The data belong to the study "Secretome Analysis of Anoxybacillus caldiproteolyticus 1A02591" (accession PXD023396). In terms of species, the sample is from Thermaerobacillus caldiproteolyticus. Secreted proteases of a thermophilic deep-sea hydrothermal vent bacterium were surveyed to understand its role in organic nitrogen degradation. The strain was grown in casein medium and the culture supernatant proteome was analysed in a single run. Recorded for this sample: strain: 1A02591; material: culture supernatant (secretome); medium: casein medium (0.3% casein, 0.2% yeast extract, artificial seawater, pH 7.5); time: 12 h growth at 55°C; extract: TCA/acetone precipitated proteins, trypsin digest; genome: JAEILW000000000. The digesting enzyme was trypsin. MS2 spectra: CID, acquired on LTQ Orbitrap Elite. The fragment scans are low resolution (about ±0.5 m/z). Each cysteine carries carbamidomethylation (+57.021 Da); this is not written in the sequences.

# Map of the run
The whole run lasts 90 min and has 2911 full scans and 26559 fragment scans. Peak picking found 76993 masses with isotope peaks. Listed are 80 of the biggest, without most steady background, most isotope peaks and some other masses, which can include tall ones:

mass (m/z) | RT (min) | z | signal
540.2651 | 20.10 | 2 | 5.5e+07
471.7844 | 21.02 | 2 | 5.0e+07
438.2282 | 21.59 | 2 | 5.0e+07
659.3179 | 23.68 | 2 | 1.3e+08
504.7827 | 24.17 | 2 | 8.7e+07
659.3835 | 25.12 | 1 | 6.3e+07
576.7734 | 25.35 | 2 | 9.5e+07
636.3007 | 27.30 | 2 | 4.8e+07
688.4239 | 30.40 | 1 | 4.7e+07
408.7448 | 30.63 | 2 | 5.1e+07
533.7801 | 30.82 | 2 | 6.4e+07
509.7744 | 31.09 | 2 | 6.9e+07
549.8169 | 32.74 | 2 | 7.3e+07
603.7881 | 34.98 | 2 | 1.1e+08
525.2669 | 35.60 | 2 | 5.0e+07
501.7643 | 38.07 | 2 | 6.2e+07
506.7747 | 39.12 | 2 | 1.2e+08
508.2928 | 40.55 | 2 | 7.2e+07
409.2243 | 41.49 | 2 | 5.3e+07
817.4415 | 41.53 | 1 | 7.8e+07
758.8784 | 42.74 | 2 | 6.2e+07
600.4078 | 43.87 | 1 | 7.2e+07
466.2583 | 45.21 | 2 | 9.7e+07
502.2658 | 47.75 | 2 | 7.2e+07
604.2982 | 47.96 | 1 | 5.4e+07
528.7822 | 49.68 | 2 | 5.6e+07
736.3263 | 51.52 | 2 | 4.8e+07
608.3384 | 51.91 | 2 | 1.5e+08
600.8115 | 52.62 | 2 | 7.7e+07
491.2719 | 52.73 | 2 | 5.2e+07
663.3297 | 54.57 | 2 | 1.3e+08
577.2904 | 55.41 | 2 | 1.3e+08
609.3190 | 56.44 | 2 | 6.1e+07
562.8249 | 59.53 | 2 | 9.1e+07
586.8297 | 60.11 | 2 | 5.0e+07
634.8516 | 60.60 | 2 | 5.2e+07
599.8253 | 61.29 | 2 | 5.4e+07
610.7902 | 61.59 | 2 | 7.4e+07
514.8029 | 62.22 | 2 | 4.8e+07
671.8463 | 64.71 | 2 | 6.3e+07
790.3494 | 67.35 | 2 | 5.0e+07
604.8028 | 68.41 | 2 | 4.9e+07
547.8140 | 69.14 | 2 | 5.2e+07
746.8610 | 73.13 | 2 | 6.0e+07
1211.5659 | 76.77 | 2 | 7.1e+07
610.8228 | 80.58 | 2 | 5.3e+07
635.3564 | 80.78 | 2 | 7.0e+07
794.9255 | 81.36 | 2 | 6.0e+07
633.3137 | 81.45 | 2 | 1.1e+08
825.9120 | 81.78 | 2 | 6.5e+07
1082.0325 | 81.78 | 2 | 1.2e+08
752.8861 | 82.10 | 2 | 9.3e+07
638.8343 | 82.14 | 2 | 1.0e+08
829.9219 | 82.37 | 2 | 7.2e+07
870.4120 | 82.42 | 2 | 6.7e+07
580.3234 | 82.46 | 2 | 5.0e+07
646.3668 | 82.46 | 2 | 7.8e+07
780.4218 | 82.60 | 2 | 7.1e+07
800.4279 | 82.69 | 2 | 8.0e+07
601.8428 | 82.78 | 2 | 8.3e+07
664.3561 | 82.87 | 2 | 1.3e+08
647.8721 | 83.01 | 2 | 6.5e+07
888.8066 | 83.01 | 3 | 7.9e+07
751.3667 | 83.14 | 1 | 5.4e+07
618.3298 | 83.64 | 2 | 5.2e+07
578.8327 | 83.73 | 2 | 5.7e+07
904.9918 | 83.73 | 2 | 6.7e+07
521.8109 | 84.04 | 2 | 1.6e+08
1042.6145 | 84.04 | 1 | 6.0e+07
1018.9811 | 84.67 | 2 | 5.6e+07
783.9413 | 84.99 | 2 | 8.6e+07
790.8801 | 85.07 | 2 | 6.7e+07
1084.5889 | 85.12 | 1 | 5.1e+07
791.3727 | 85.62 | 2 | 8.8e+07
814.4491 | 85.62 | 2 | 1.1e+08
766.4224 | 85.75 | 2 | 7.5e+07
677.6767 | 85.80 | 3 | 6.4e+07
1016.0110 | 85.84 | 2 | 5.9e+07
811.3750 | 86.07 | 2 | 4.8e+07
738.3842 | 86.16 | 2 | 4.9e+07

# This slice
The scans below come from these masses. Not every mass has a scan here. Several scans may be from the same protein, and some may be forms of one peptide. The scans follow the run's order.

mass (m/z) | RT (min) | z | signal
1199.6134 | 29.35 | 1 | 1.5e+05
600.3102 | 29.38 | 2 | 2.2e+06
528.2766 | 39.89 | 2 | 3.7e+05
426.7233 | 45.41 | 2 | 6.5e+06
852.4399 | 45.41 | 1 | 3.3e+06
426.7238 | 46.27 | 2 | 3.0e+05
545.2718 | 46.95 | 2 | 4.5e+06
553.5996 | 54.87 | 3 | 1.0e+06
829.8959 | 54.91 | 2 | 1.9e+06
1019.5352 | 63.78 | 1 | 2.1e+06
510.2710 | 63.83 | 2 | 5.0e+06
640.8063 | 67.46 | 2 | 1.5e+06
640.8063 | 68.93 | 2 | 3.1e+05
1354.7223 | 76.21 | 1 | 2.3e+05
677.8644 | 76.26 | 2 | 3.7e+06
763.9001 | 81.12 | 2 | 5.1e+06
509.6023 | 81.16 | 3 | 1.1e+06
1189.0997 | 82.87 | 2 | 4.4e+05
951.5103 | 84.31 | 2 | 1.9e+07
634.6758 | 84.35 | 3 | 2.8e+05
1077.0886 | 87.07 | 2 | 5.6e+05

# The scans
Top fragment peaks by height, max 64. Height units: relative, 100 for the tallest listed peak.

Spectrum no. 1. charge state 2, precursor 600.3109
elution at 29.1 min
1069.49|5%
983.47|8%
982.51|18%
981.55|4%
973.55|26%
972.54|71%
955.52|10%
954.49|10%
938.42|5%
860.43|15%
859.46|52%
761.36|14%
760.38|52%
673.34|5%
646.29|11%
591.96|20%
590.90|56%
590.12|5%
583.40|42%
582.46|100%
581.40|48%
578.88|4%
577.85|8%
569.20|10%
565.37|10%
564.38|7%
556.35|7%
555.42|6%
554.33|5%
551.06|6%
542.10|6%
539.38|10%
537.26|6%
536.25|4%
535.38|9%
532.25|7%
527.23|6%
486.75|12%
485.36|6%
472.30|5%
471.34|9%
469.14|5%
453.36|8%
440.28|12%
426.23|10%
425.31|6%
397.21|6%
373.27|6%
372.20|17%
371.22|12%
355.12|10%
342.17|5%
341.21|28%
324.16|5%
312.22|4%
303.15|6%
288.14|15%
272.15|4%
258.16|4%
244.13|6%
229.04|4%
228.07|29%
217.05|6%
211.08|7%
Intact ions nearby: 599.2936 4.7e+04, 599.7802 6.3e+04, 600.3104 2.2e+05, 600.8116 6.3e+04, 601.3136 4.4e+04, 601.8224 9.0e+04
Annotated peaks: y3 +GAR 303.15 | y5 +NN(deam) 532.25 | y6 +N 646.29 | y7 +N 760.38 | y8 +V 859.46 | y9 +I 972.54 | y9 2+ 486.75 | b2 +VQ 228.07 | b3 +I 341.21 | b4 +V 440.28 | b5 +N 554.33 | b9 954.49 | y9-NH3 955.52 | b2-NH3 211.08 | b3-NH3 324.16 | b5-NH3 537.26 | precursor-H2O 2+ 590.90 | y7 isotope 761.36 | y8 isotope 860.43 | y9 isotope 973.55
Top candidate: VQIVNNNN(deam)GAR
Confidence: high
Lower-ranked matches: VQIVNNN(deam)NGAR [very low]
Protein: Aspartate 1-decarboxylase (panD, A0A7W0BYJ9, Thermaerobacillus caldiproteolyticus)

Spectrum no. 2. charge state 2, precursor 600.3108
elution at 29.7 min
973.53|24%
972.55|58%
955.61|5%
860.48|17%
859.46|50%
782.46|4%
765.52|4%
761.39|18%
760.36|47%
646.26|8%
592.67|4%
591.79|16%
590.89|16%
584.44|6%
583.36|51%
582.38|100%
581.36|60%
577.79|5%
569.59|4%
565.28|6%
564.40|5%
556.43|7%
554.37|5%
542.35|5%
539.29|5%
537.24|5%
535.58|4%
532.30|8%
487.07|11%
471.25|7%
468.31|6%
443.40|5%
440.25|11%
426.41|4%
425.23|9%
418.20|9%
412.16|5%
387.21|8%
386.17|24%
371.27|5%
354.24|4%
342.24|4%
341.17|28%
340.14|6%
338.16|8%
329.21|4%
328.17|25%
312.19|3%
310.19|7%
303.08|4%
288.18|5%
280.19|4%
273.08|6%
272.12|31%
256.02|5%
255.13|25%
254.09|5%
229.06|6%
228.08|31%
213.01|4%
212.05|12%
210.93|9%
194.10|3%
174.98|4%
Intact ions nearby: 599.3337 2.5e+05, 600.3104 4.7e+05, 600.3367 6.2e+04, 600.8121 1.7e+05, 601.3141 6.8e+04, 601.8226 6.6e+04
The same precursor as scan 1. The peaks in common include scan 1's b5, y3, y5, y6, y7, y8, y9 and y9 2+.
Annotated peaks: y1 +R 174.98 | y3 +GA 303.08 | y4 +N(deam) 418.20 | y5 +N 532.30 | y6 +N 646.26 | y7 +N 760.36 | y8 +V 859.46 | y9 +I 972.55 | y9 2+ 487.07 | b2 +VQ 228.08 | b3 +I 341.17 | b4 +V 440.25 | b5 +N 554.37 | b7 +NN 782.46 | b5-NH3 537.24 | y7 isotope 761.39 | y8 isotope 860.48 | y9 isotope 973.53
Top candidate: VQIVNNNN(deam)GAR
Confidence: very high
Protein: Aspartate 1-decarboxylase (panD, A0A7W0BYJ9, Thermaerobacillus caldiproteolyticus)

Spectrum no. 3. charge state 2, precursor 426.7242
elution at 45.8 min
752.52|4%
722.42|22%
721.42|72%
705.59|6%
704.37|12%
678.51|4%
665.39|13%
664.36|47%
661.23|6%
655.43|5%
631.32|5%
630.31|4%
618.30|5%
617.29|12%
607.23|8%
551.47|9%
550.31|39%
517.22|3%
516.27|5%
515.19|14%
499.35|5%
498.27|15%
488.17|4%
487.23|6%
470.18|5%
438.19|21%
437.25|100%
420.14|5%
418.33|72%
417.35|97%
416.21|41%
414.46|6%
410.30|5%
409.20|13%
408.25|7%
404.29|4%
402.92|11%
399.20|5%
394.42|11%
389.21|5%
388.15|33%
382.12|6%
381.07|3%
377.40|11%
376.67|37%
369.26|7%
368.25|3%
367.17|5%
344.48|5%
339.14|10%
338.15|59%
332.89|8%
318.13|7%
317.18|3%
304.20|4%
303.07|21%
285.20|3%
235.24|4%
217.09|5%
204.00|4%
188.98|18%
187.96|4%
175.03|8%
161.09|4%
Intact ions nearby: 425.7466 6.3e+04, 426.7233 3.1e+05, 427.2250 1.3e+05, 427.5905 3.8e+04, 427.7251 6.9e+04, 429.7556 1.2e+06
Annotated peaks: y1 +R 175.03 | y2 +Y 338.15 | y3 +V 437.25 | y4 +L 550.31 | y5 +N 664.36 | y6 +G 721.42 | b2 +MG 188.98 | b3 +N 303.07 | b4 +L 416.21 | b5 +V 515.19 | y6-NH3 704.37 | b4-NH3 399.20 | b5-NH3 498.27 | b6-NH3 661.23 | a2 161.09 | a5 487.23 | precursor-H2O 2+ 417.35 | y3 isotope 438.19 | b5-NH3 isotope 499.35 | b5 isotope 516.27 | y4 isotope 551.47 | y5 isotope 665.39 | y6 isotope 722.42
Top candidate: MGNLVYR
Confidence: very high
Protein: 3-oxoacid CoA-transferase subunit A (HNR31_002149, A0A7W0BY65, Thermaerobacillus caldiproteolyticus)

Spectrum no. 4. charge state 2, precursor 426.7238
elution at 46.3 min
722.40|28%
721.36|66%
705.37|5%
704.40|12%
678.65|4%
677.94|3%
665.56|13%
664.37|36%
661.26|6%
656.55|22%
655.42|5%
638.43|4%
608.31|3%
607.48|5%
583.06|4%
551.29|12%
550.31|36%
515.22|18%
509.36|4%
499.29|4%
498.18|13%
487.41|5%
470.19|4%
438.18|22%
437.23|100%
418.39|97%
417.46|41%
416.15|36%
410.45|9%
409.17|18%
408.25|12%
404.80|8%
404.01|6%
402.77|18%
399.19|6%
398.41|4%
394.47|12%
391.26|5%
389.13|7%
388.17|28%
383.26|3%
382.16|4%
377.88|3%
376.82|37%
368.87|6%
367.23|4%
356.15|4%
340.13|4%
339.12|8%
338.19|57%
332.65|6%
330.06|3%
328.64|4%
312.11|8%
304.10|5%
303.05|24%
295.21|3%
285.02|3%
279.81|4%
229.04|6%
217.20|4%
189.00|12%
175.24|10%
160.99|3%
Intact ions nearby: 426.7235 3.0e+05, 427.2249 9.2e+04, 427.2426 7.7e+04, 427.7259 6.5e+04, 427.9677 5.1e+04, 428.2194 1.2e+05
Same precursor as scan 3. The peaks in common include scan 3's b4, b5, y1, y2, y3, y4, y5 and y6.
Annotated peaks: y1 +R 175.24 | y2 +Y 338.19 | y3 +V 437.23 | y4 +L 550.31 | y5 +N 664.37 | y6 +G 721.36 | b2 +MG 189.00 | b3 +N 303.05 | b4 +L 416.15 | b5 +V 515.22 | y6-NH3 704.40 | b3-H2O 285.02 | b4-NH3 399.19 | b5-NH3 498.18 | b6-NH3 661.26 | a2 160.99 | a4 388.17 | precursor-H2O 2+ 417.46 | y3 isotope 438.18 | b5-NH3 isotope 499.29 | y4 isotope 551.29 | y5 isotope 665.56 | y6-NH3 isotope 705.37 | y6 isotope 722.40
Top candidate: MGNLVYR
Confidence: very high
Protein: 3-oxoacid CoA-transferase subunit A (HNR31_002149, A0A7W0BY65, Thermaerobacillus caldiproteolyticus)

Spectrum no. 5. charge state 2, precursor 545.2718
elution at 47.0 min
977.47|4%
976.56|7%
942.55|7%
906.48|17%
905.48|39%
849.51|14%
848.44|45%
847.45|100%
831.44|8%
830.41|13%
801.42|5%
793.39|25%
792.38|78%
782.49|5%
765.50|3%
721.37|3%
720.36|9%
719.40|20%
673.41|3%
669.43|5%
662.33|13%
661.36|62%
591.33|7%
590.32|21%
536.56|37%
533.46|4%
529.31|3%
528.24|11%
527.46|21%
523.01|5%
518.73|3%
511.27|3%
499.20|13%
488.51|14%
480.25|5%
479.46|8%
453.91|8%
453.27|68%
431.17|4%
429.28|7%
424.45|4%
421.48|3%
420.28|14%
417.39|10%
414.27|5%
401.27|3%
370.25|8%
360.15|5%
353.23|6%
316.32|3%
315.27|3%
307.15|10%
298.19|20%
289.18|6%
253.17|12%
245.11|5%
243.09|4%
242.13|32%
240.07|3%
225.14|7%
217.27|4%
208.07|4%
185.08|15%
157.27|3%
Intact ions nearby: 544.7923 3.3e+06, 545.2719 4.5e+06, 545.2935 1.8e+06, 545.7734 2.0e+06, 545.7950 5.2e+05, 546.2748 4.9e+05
Annotated peaks: y2 +NR 289.18 | y3 +Q 417.39 | y5 +DE 661.36 | y6 +M 792.38 | y7 +I 905.48 | y7 2+ 453.27 | y8 +A 976.56 | b2 +IA 185.08 | b3 +I 298.19 | b4 +M 429.28 | b6 +DE 673.41 | b7 +Q 801.42 | a4 401.27 | precursor-H2O 2+ 536.56 | y5 isotope 662.33 | y6 isotope 793.39 | y7 isotope 906.48 | y8 isotope 977.47
Top candidate: IAIMDEQNR
Confidence: very high
Protein: Aspartate 1-decarboxylase (panD, A0A7W0BYJ9, Thermaerobacillus caldiproteolyticus)

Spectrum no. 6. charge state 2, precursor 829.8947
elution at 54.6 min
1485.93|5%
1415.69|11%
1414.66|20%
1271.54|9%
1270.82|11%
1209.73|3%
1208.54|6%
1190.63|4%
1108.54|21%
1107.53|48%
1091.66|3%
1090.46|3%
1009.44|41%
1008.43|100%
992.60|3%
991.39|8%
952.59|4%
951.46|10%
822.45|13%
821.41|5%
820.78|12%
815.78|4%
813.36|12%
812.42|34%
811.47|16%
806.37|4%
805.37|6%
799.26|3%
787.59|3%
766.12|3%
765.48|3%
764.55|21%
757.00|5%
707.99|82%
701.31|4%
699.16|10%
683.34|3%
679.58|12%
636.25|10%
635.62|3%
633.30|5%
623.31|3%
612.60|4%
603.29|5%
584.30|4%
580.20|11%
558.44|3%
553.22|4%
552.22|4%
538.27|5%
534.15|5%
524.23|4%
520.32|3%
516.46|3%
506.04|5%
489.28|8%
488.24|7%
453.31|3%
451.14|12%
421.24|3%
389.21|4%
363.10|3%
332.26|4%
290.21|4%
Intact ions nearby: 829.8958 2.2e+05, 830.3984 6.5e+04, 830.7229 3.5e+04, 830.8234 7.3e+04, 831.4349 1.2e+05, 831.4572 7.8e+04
Annotated peaks: y3 +FER 451.14 | y4 +E 580.20 | y6 +NK 822.45 | y8 +GE 1008.43 | y9 +V 1107.53 | y10 +Y 1270.82 | y10 2+ 636.25 | y11 2+ +S 679.58 | y12 +G 1414.66 | y12 2+ 707.99 | y13 2+ +I 764.55 | b4 389.21 | b5 +Y 552.22 | b11 1208.54 | y6-NH3 805.37 | y8-NH3 991.39 | y9-NH3 1090.46 | b5-H2O 534.15 | b6-H2O 633.30 | b11-H2O 1190.63 | a5 524.23 | a6 623.31 | y7 or b9 951.46 | precursor-H2O 2+ 820.78 | y6-NH3 isotope 806.37 | y8 isotope 1009.44 | y9 isotope 1108.54 | b11 isotope 1209.73 | y12 isotope 1415.69
Top candidate: MIGSYVGENKEFER
Confidence: very high
Protein: 3-oxoacid CoA-transferase subunit A (HNR31_002149, A0A7W0BY65, Thermaerobacillus caldiproteolyticus)

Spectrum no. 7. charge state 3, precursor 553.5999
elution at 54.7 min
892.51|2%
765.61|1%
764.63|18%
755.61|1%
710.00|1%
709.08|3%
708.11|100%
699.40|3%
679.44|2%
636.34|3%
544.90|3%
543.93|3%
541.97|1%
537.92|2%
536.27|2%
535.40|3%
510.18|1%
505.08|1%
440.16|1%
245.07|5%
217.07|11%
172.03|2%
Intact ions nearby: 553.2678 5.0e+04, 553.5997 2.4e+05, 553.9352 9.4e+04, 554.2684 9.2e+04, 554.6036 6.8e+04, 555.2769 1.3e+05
Annotated peaks: y13 2+ 764.63 | b2 +MI 245.07 | a2 217.07 | y5 or b7 708.11
Top candidate: MIGSYVGENKEFER
Confidence: high
Protein: 3-oxoacid CoA-transferase subunit A (HNR31_002149, A0A7W0BY65, Thermaerobacillus caldiproteolyticus)

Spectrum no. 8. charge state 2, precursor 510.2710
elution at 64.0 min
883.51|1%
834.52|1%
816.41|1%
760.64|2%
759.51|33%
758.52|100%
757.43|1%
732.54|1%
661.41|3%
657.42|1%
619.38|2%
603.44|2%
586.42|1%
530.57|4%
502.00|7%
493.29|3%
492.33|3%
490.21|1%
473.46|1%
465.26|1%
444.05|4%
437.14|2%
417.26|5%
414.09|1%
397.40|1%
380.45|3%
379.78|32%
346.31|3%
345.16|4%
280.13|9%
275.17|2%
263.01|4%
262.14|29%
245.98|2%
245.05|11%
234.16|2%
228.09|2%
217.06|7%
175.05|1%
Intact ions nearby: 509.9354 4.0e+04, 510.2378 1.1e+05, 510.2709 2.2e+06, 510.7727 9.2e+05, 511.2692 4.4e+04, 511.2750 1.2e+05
Annotated peaks: y4 346.31 | y5 +A 417.26 | y7 +MI 661.41 | y8 +P 758.52 | y8 2+ 379.78 | b2 +FN 262.14 | b2-NH3 245.05 | y8 isotope 759.51
Top candidate: FNPMIAAAGK
Confidence: very high
Protein: 3-oxoacid CoA-transferase subunit A (HNR31_002149, A0A7W0BY65, Thermaerobacillus caldiproteolyticus)

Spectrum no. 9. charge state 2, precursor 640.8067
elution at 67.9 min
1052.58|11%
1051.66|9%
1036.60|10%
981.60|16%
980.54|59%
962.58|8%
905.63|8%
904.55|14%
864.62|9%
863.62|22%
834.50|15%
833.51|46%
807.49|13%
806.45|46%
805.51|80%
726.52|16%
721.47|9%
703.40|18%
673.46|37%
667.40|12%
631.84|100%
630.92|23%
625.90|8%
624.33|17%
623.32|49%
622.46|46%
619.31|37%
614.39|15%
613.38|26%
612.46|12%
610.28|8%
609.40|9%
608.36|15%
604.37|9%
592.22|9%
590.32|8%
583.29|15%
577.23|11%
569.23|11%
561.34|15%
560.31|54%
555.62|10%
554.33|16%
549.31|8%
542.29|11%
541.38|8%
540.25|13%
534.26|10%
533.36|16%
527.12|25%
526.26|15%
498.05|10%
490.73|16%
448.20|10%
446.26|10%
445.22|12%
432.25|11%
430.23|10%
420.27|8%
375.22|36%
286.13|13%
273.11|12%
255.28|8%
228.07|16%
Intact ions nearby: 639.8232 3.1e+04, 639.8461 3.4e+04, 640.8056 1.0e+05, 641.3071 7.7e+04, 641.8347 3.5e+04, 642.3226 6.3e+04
Annotated peaks: y5 445.22 | y6 +N(deam) 560.31 | y7 +L 673.46 | y8 +C 833.51 | y9 +F 980.54 | y12 2+ +SGV 612.46 | b5 448.20 | b6 +C 608.36 | b7 +L 721.47 | b5-H2O 430.23 | b6-H2O 590.32 | b7-H2O 703.40 | a5 420.27 | precursor-H2O 2+ 631.84 | y6 isotope 561.34 | y8 isotope 834.50 | y9 isotope 981.60
Top candidate: GSGVFCLN(deam)GAAAR
Confidence: high
Protein: Aspartate 1-decarboxylase (panD, A0A7W0BYJ9, Thermaerobacillus caldiproteolyticus)

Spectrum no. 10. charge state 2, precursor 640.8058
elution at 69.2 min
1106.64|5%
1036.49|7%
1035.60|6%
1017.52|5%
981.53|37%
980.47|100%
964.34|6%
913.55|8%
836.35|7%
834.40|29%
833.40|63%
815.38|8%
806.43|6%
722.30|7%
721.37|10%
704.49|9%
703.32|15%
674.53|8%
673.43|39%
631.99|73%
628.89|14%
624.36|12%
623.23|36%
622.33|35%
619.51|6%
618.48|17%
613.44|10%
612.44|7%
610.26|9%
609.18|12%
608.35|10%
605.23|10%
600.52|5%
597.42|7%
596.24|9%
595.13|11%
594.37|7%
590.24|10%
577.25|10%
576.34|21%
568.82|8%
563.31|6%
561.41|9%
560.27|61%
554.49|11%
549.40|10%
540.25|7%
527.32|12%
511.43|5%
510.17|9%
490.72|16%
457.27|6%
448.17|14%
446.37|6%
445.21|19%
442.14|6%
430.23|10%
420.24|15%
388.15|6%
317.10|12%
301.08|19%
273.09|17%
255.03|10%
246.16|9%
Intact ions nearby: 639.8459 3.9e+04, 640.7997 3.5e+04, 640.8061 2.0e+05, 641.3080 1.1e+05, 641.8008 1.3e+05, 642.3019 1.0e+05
The same precursor as scan 9. Recurring here: scan 9's b6, b7, y5, y6, y7, y8, y9 and y12 2+.
Annotated peaks: y2 +AR 246.16 | y3 +A 317.10 | y4 +A 388.15 | y5 +G 445.21 | y6 +N(deam) 560.27 | y7 +L 673.43 | y8 +C 833.40 | y9 +F 980.47 | y9 2+ 490.72 | y10 2+ +V 540.25 | y11 2+ +G 568.82 | y12 2+ +S 612.44 | b4 301.08 | b5 +F 448.17 | b6 +C 608.35 | b7 +L 721.37 | b8 +N(deam) 836.35 | b10 +GA 964.34 | b11 +A 1035.60 | b12 +A 1106.64 | y8-H2O 815.38 | b5-H2O 430.23 | b6-H2O 590.24 | b7-H2O 703.32 | b11-H2O 1017.52 | a4 273.09 | a5 420.24 | precursor-H2O 2+ 631.99 | y5 isotope 446.37 | y6 isotope 561.41 | y7 isotope 674.53 | b7-H2O isotope 704.49 | y8 isotope 834.40 | y9 isotope 981.53
Top candidate: GSGVFCLN(deam)GAAAR
Confidence: very high
Protein: Aspartate 1-decarboxylase (panD, A0A7W0BYJ9, Thermaerobacillus caldiproteolyticus)

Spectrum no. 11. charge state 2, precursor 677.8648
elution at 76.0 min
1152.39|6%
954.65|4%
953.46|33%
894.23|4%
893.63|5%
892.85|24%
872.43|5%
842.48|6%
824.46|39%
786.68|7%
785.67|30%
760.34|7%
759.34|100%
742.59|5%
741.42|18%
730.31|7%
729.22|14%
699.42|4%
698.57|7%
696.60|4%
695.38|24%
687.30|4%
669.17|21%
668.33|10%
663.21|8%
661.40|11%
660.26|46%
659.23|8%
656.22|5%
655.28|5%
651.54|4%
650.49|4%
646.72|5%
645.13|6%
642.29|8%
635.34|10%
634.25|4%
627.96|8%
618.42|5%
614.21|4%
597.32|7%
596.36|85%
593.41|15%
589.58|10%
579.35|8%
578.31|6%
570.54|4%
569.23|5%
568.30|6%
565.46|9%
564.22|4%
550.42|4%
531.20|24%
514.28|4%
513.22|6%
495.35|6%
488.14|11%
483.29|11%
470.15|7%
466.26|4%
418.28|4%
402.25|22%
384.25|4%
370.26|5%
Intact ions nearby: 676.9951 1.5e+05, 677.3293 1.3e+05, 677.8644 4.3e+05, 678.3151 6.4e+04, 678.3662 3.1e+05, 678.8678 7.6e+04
Annotated peaks: y4 402.25 | y5 +E 531.20 | y6 +E 660.26 | y7 +V 759.34 | y8 +I 872.43 | b3 +IQQ 370.26 | b4 +L 483.29 | b5 +I 596.36 | b6 +V 695.38 | b7 +E 824.46 | b8 +E 953.46 | y4-H2O 384.25 | y5-H2O 513.22 | y6-H2O 642.29 | y7-H2O 741.42 | b4-NH3 466.26 | b5-H2O 578.31 | b5-NH3 579.35 | a5 568.30 | precursor-H2O 2+ 669.17 | b5 isotope 597.32 | y6 isotope 661.40 | y7-H2O isotope 742.59 | y7 isotope 760.34 | b8 isotope 954.65
Top candidate: IQQLIVEEPANT
Confidence: very high
Protein: Aspartate 1-decarboxylase (panD, A0A7W0BYJ9, Thermaerobacillus caldiproteolyticus)

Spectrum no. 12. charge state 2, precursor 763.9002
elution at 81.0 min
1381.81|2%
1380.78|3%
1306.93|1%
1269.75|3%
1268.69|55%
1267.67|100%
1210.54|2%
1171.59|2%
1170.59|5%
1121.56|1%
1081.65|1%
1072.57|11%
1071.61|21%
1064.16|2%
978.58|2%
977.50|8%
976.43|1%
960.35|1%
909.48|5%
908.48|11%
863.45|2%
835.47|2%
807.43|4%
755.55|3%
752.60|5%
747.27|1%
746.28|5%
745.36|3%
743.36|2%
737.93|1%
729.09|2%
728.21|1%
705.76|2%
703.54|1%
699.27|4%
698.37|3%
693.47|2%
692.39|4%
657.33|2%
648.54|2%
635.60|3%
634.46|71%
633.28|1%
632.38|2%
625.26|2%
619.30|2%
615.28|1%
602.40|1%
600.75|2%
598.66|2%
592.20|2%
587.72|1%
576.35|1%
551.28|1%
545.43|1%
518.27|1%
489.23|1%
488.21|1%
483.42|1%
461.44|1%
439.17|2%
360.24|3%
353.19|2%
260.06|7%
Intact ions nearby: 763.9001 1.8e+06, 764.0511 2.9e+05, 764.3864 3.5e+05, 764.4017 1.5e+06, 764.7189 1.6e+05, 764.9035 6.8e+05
Annotated peaks: y8 908.48 | y9 +Y 1071.61 | y10 +V 1170.59 | y11 +P 1267.67 | y11 2+ 634.46 | y12 2+ +K 698.37 | b2 +MK 260.06 | b7 835.47 | b10 +FVE 1210.54 | b12 +AV 1380.78 | y8 isotope 909.48 | y9 isotope 1072.57 | y10 isotope 1171.59 | y11 isotope 1268.69 | b12 isotope 1381.81
Top candidate: MKPVYTDFVEAVK
Confidence: very high
Protein: 3-oxoacid CoA-transferase subunit A (HNR31_002149, A0A7W0BY65, Thermaerobacillus caldiproteolyticus)

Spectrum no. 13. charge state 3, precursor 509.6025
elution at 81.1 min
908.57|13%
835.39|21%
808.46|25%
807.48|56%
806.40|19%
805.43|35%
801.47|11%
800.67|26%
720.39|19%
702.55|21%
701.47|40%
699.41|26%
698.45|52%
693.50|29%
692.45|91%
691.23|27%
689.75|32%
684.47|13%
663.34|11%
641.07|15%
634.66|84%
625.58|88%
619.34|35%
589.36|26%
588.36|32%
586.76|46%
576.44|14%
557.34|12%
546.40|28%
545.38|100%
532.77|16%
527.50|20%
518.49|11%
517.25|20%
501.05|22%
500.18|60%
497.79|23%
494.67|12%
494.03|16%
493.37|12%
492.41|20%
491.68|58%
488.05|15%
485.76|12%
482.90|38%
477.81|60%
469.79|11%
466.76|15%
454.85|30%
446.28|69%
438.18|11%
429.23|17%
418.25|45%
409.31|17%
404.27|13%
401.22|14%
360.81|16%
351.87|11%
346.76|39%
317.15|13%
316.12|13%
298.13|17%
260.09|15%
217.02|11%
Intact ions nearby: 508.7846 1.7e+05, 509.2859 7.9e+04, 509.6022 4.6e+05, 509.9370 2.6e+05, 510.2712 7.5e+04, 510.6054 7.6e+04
The same neutral mass as scan 12, in a different charge state and at about the same time. The peaks in common include scan 12's b2, b7, y8, y11 2+ and y12 2+.
Annotated peaks: y3 +AVK 317.15 | y4 +E 446.28 | y5 +V 545.38 | y6 +F 692.45 | y6 2+ 346.76 | y7 +D 807.48 | y7 2+ 404.27 | y8 +T 908.57 | y8 2+ 454.85 | y11 2+ +PVY 634.66 | y12 2+ +K 698.45 | b2 +MK 260.09 | b5 +PVY 619.34 | b6 +T 720.39 | b6 2+ 360.81 | b7 +D 835.39 | b7 2+ 418.25 | b8 2+ +F 491.68 | y4-NH3 429.23 | b6-H2O 2+ 351.87 | b8-H2O 2+ 482.90 | y5 isotope 546.40 | y6 isotope 693.50 | y7 isotope 808.46
Top candidate: MKPVYTDFVEAVK
Confidence: very high
Protein: 3-oxoacid CoA-transferase subunit A (HNR31_002149, A0A7W0BY65, Thermaerobacillus caldiproteolyticus)

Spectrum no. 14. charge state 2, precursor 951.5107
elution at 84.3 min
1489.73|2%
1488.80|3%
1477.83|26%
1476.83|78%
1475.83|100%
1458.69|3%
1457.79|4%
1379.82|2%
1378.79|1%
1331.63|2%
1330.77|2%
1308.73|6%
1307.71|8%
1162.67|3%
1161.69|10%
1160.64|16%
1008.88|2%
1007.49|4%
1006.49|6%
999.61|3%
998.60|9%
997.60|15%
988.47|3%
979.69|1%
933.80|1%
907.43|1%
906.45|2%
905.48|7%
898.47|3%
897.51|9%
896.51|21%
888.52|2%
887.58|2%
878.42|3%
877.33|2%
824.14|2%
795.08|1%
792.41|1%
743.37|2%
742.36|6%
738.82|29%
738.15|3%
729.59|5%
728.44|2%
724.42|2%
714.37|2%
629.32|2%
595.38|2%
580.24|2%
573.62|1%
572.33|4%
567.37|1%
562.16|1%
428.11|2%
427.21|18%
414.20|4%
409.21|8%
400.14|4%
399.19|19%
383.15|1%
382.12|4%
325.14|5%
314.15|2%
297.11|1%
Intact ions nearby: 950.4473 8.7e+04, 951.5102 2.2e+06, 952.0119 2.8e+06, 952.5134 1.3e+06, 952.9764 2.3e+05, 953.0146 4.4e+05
Annotated peaks: y4 414.20 | y6 +GT 572.33 | y8 +GV 728.44 | y10 +PA 896.51 | y11 +T 997.60 | y12 +Y 1160.64 | y13 +F 1307.71 | y15 +PA 1475.83 | y15 2+ 738.82 | b5 314.15 | b6 +I 427.21 | b9 +PAF 742.36 | b10 +Y 905.48 | b11 +T 1006.49 | b15 1330.77 | b17 +GT 1488.80 | y15-H2O 1457.79 | b6-H2O 409.21 | b9-H2O 724.42 | b11-H2O 988.47 | a6 399.19 | a9 714.37 | b6 isotope 428.11 | b9 isotope 743.37 | y10 isotope 897.51 | b10 isotope 906.45 | y11 isotope 998.60 | b11 isotope 1007.49 | y12 isotope 1161.69 | y13 isotope 1308.73 | b15 isotope 1331.63 | y15 isotope 1476.83 | b17 isotope 1489.73
Top candidate: AGGAGIPAFYTPAGVGTPVAK
Confidence: very high
Protein: 3-oxoacid CoA-transferase subunit A (HNR31_002149, A0A7W0BY65, Thermaerobacillus caldiproteolyticus)

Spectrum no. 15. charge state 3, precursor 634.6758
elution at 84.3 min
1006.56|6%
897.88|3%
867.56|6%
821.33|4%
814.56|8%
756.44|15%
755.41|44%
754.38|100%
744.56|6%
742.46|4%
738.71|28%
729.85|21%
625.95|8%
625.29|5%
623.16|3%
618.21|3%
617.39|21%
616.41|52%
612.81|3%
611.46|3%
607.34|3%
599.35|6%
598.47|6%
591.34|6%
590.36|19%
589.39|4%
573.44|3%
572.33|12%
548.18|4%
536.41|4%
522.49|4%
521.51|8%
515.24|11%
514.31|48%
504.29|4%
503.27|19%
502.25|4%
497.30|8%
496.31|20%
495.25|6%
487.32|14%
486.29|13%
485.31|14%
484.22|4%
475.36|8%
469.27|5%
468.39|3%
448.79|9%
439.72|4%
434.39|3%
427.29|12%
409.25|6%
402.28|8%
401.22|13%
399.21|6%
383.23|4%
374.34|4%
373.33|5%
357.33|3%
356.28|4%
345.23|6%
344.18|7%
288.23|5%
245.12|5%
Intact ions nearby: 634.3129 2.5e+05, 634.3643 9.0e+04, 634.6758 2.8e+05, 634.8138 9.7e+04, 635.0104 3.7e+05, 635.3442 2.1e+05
The same neutral mass as scan 14, at another charge and at about the same time. Shared peaks include that scan's b6, b9, b11, y6 and y15 2+.
Annotated peaks: y6 572.33 | y10 2+ 448.79 | y15 2+ 738.71 | b6 427.29 | b9 +PAF 742.46 | b11 +YT 1006.56 | b14 2+ +PAG 616.41 | b6-H2O 409.25 | a7 496.31 | y15-NH3 2+ or y15-H2O 2+ 729.85 | y6 isotope 573.44
Top candidate: AGGAGIPAFYTPAGVGTPVAK
Confidence: high
Protein: 3-oxoacid CoA-transferase subunit A (HNR31_002149, A0A7W0BY65, Thermaerobacillus caldiproteolyticus)

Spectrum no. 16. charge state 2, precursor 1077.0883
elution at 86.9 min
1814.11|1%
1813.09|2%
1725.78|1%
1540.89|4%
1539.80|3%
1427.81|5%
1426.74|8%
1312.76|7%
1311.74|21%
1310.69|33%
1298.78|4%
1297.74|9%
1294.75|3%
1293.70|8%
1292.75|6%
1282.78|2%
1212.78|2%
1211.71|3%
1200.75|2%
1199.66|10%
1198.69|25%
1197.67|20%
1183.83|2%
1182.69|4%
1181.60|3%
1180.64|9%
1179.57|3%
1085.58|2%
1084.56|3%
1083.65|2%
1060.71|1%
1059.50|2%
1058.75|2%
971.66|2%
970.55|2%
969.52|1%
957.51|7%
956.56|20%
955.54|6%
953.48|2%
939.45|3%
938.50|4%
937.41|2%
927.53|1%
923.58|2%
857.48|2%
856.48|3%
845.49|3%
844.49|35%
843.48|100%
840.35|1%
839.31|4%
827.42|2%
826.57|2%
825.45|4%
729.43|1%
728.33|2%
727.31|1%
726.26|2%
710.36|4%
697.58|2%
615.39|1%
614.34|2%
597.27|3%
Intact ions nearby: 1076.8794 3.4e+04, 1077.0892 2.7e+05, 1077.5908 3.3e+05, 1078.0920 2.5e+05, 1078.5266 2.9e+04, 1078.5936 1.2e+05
Annotated peaks: y8 843.48 | y9 +I 956.56 | y11 +EL 1198.69 | y12 +V 1297.74 | y13 +E 1426.74 | y14 +I 1539.80 | b6 614.34 | b8 +IE 856.48 | b9 +V 955.54 | b10 +E 1084.56 | b11 +L 1197.67 | b12 +I 1310.69 | y8-H2O 825.45 | b6-NH3 597.27 | b7-NH3 710.36 | b8-NH3 839.31 | b9-NH3 938.50 | b11-H2O 1179.57 | b12-H2O 1292.75 | b12-NH3 1293.70 | b11-NH3 or y11-H2O 1180.64 | y8-H2O isotope 826.57 | b8-NH3 isotope 840.35 | y8 isotope 844.49 | b8 isotope 857.48 | y9 isotope 957.51 | b10 isotope 1085.58 | y11 isotope 1199.66 | b12-NH3 isotope 1294.75 | y12 isotope 1298.78 | b12 isotope 1311.74 | y13 isotope 1427.81
Top candidate: QVLSGEIEVELIPQGTLAEK
Confidence: high
Protein: 3-oxoacid CoA-transferase subunit A (HNR31_002149, A0A7W0BY65, Thermaerobacillus caldiproteolyticus)

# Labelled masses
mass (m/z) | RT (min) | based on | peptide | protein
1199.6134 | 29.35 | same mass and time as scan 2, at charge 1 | VQIVNNNN(deam)GAR | panD
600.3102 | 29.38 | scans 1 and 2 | VQIVNNNN(deam)GAR | panD
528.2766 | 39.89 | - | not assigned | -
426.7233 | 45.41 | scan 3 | MGNLVYR | 3-oxoacid CoA-transferase subunit A (A0A7W0BY65)
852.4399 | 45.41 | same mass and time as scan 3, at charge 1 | MGNLVYR | 3-oxoacid CoA-transferase subunit A (A0A7W0BY65)
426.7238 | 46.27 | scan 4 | MGNLVYR | 3-oxoacid CoA-transferase subunit A (A0A7W0BY65)
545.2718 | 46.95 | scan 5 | IAIMDEQNR | panD
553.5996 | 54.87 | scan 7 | MIGSYVGENKEFER | 3-oxoacid CoA-transferase subunit A (A0A7W0BY65)
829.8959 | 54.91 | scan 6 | MIGSYVGENKEFER | 3-oxoacid CoA-transferase subunit A (A0A7W0BY65)
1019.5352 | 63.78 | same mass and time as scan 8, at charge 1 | FNPMIAAAGK | 3-oxoacid CoA-transferase subunit A (A0A7W0BY65)
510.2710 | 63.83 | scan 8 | FNPMIAAAGK | 3-oxoacid CoA-transferase subunit A (A0A7W0BY65)
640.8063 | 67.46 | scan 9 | GSGVFCLN(deam)GAAAR | panD
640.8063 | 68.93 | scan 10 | GSGVFCLN(deam)GAAAR | panD
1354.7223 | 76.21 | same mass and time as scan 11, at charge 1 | IQQLIVEEPANT | panD
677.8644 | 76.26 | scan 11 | IQQLIVEEPANT | panD
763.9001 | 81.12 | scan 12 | MKPVYTDFVEAVK | 3-oxoacid CoA-transferase subunit A (A0A7W0BY65)
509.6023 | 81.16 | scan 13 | MKPVYTDFVEAVK | 3-oxoacid CoA-transferase subunit A (A0A7W0BY65)
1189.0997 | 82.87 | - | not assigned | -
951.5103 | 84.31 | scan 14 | AGGAGIPAFYTPAGVGTPVAK | 3-oxoacid CoA-transferase subunit A (A0A7W0BY65)
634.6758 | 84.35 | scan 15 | AGGAGIPAFYTPAGVGTPVAK | 3-oxoacid CoA-transferase subunit A (A0A7W0BY65)
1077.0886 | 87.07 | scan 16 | QVLSGEIEVELIPQGTLAEK | 3-oxoacid CoA-transferase subunit A (A0A7W0BY65)

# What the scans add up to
- Scans 1, 2, 5, 9, 10 and 11: 4 peptides of Aspartate 1-decarboxylase (panD, A0A7W0BYJ9, Thermaerobacillus caldiproteolyticus). These scans cover residues 44-54, 65-77 and 105-125 of its 127 residues.
- Scans 3, 4, 6, 7, 8, 12, 13, 14, 15 and 16: 6 peptides of 3-oxoacid CoA-transferase subunit A (HNR31_002149, A0A7W0BY65, Thermaerobacillus caldiproteolyticus). These scans cover residues 1-13, 73-106, 109-129, 162-168 and 174-183 of its 229 residues.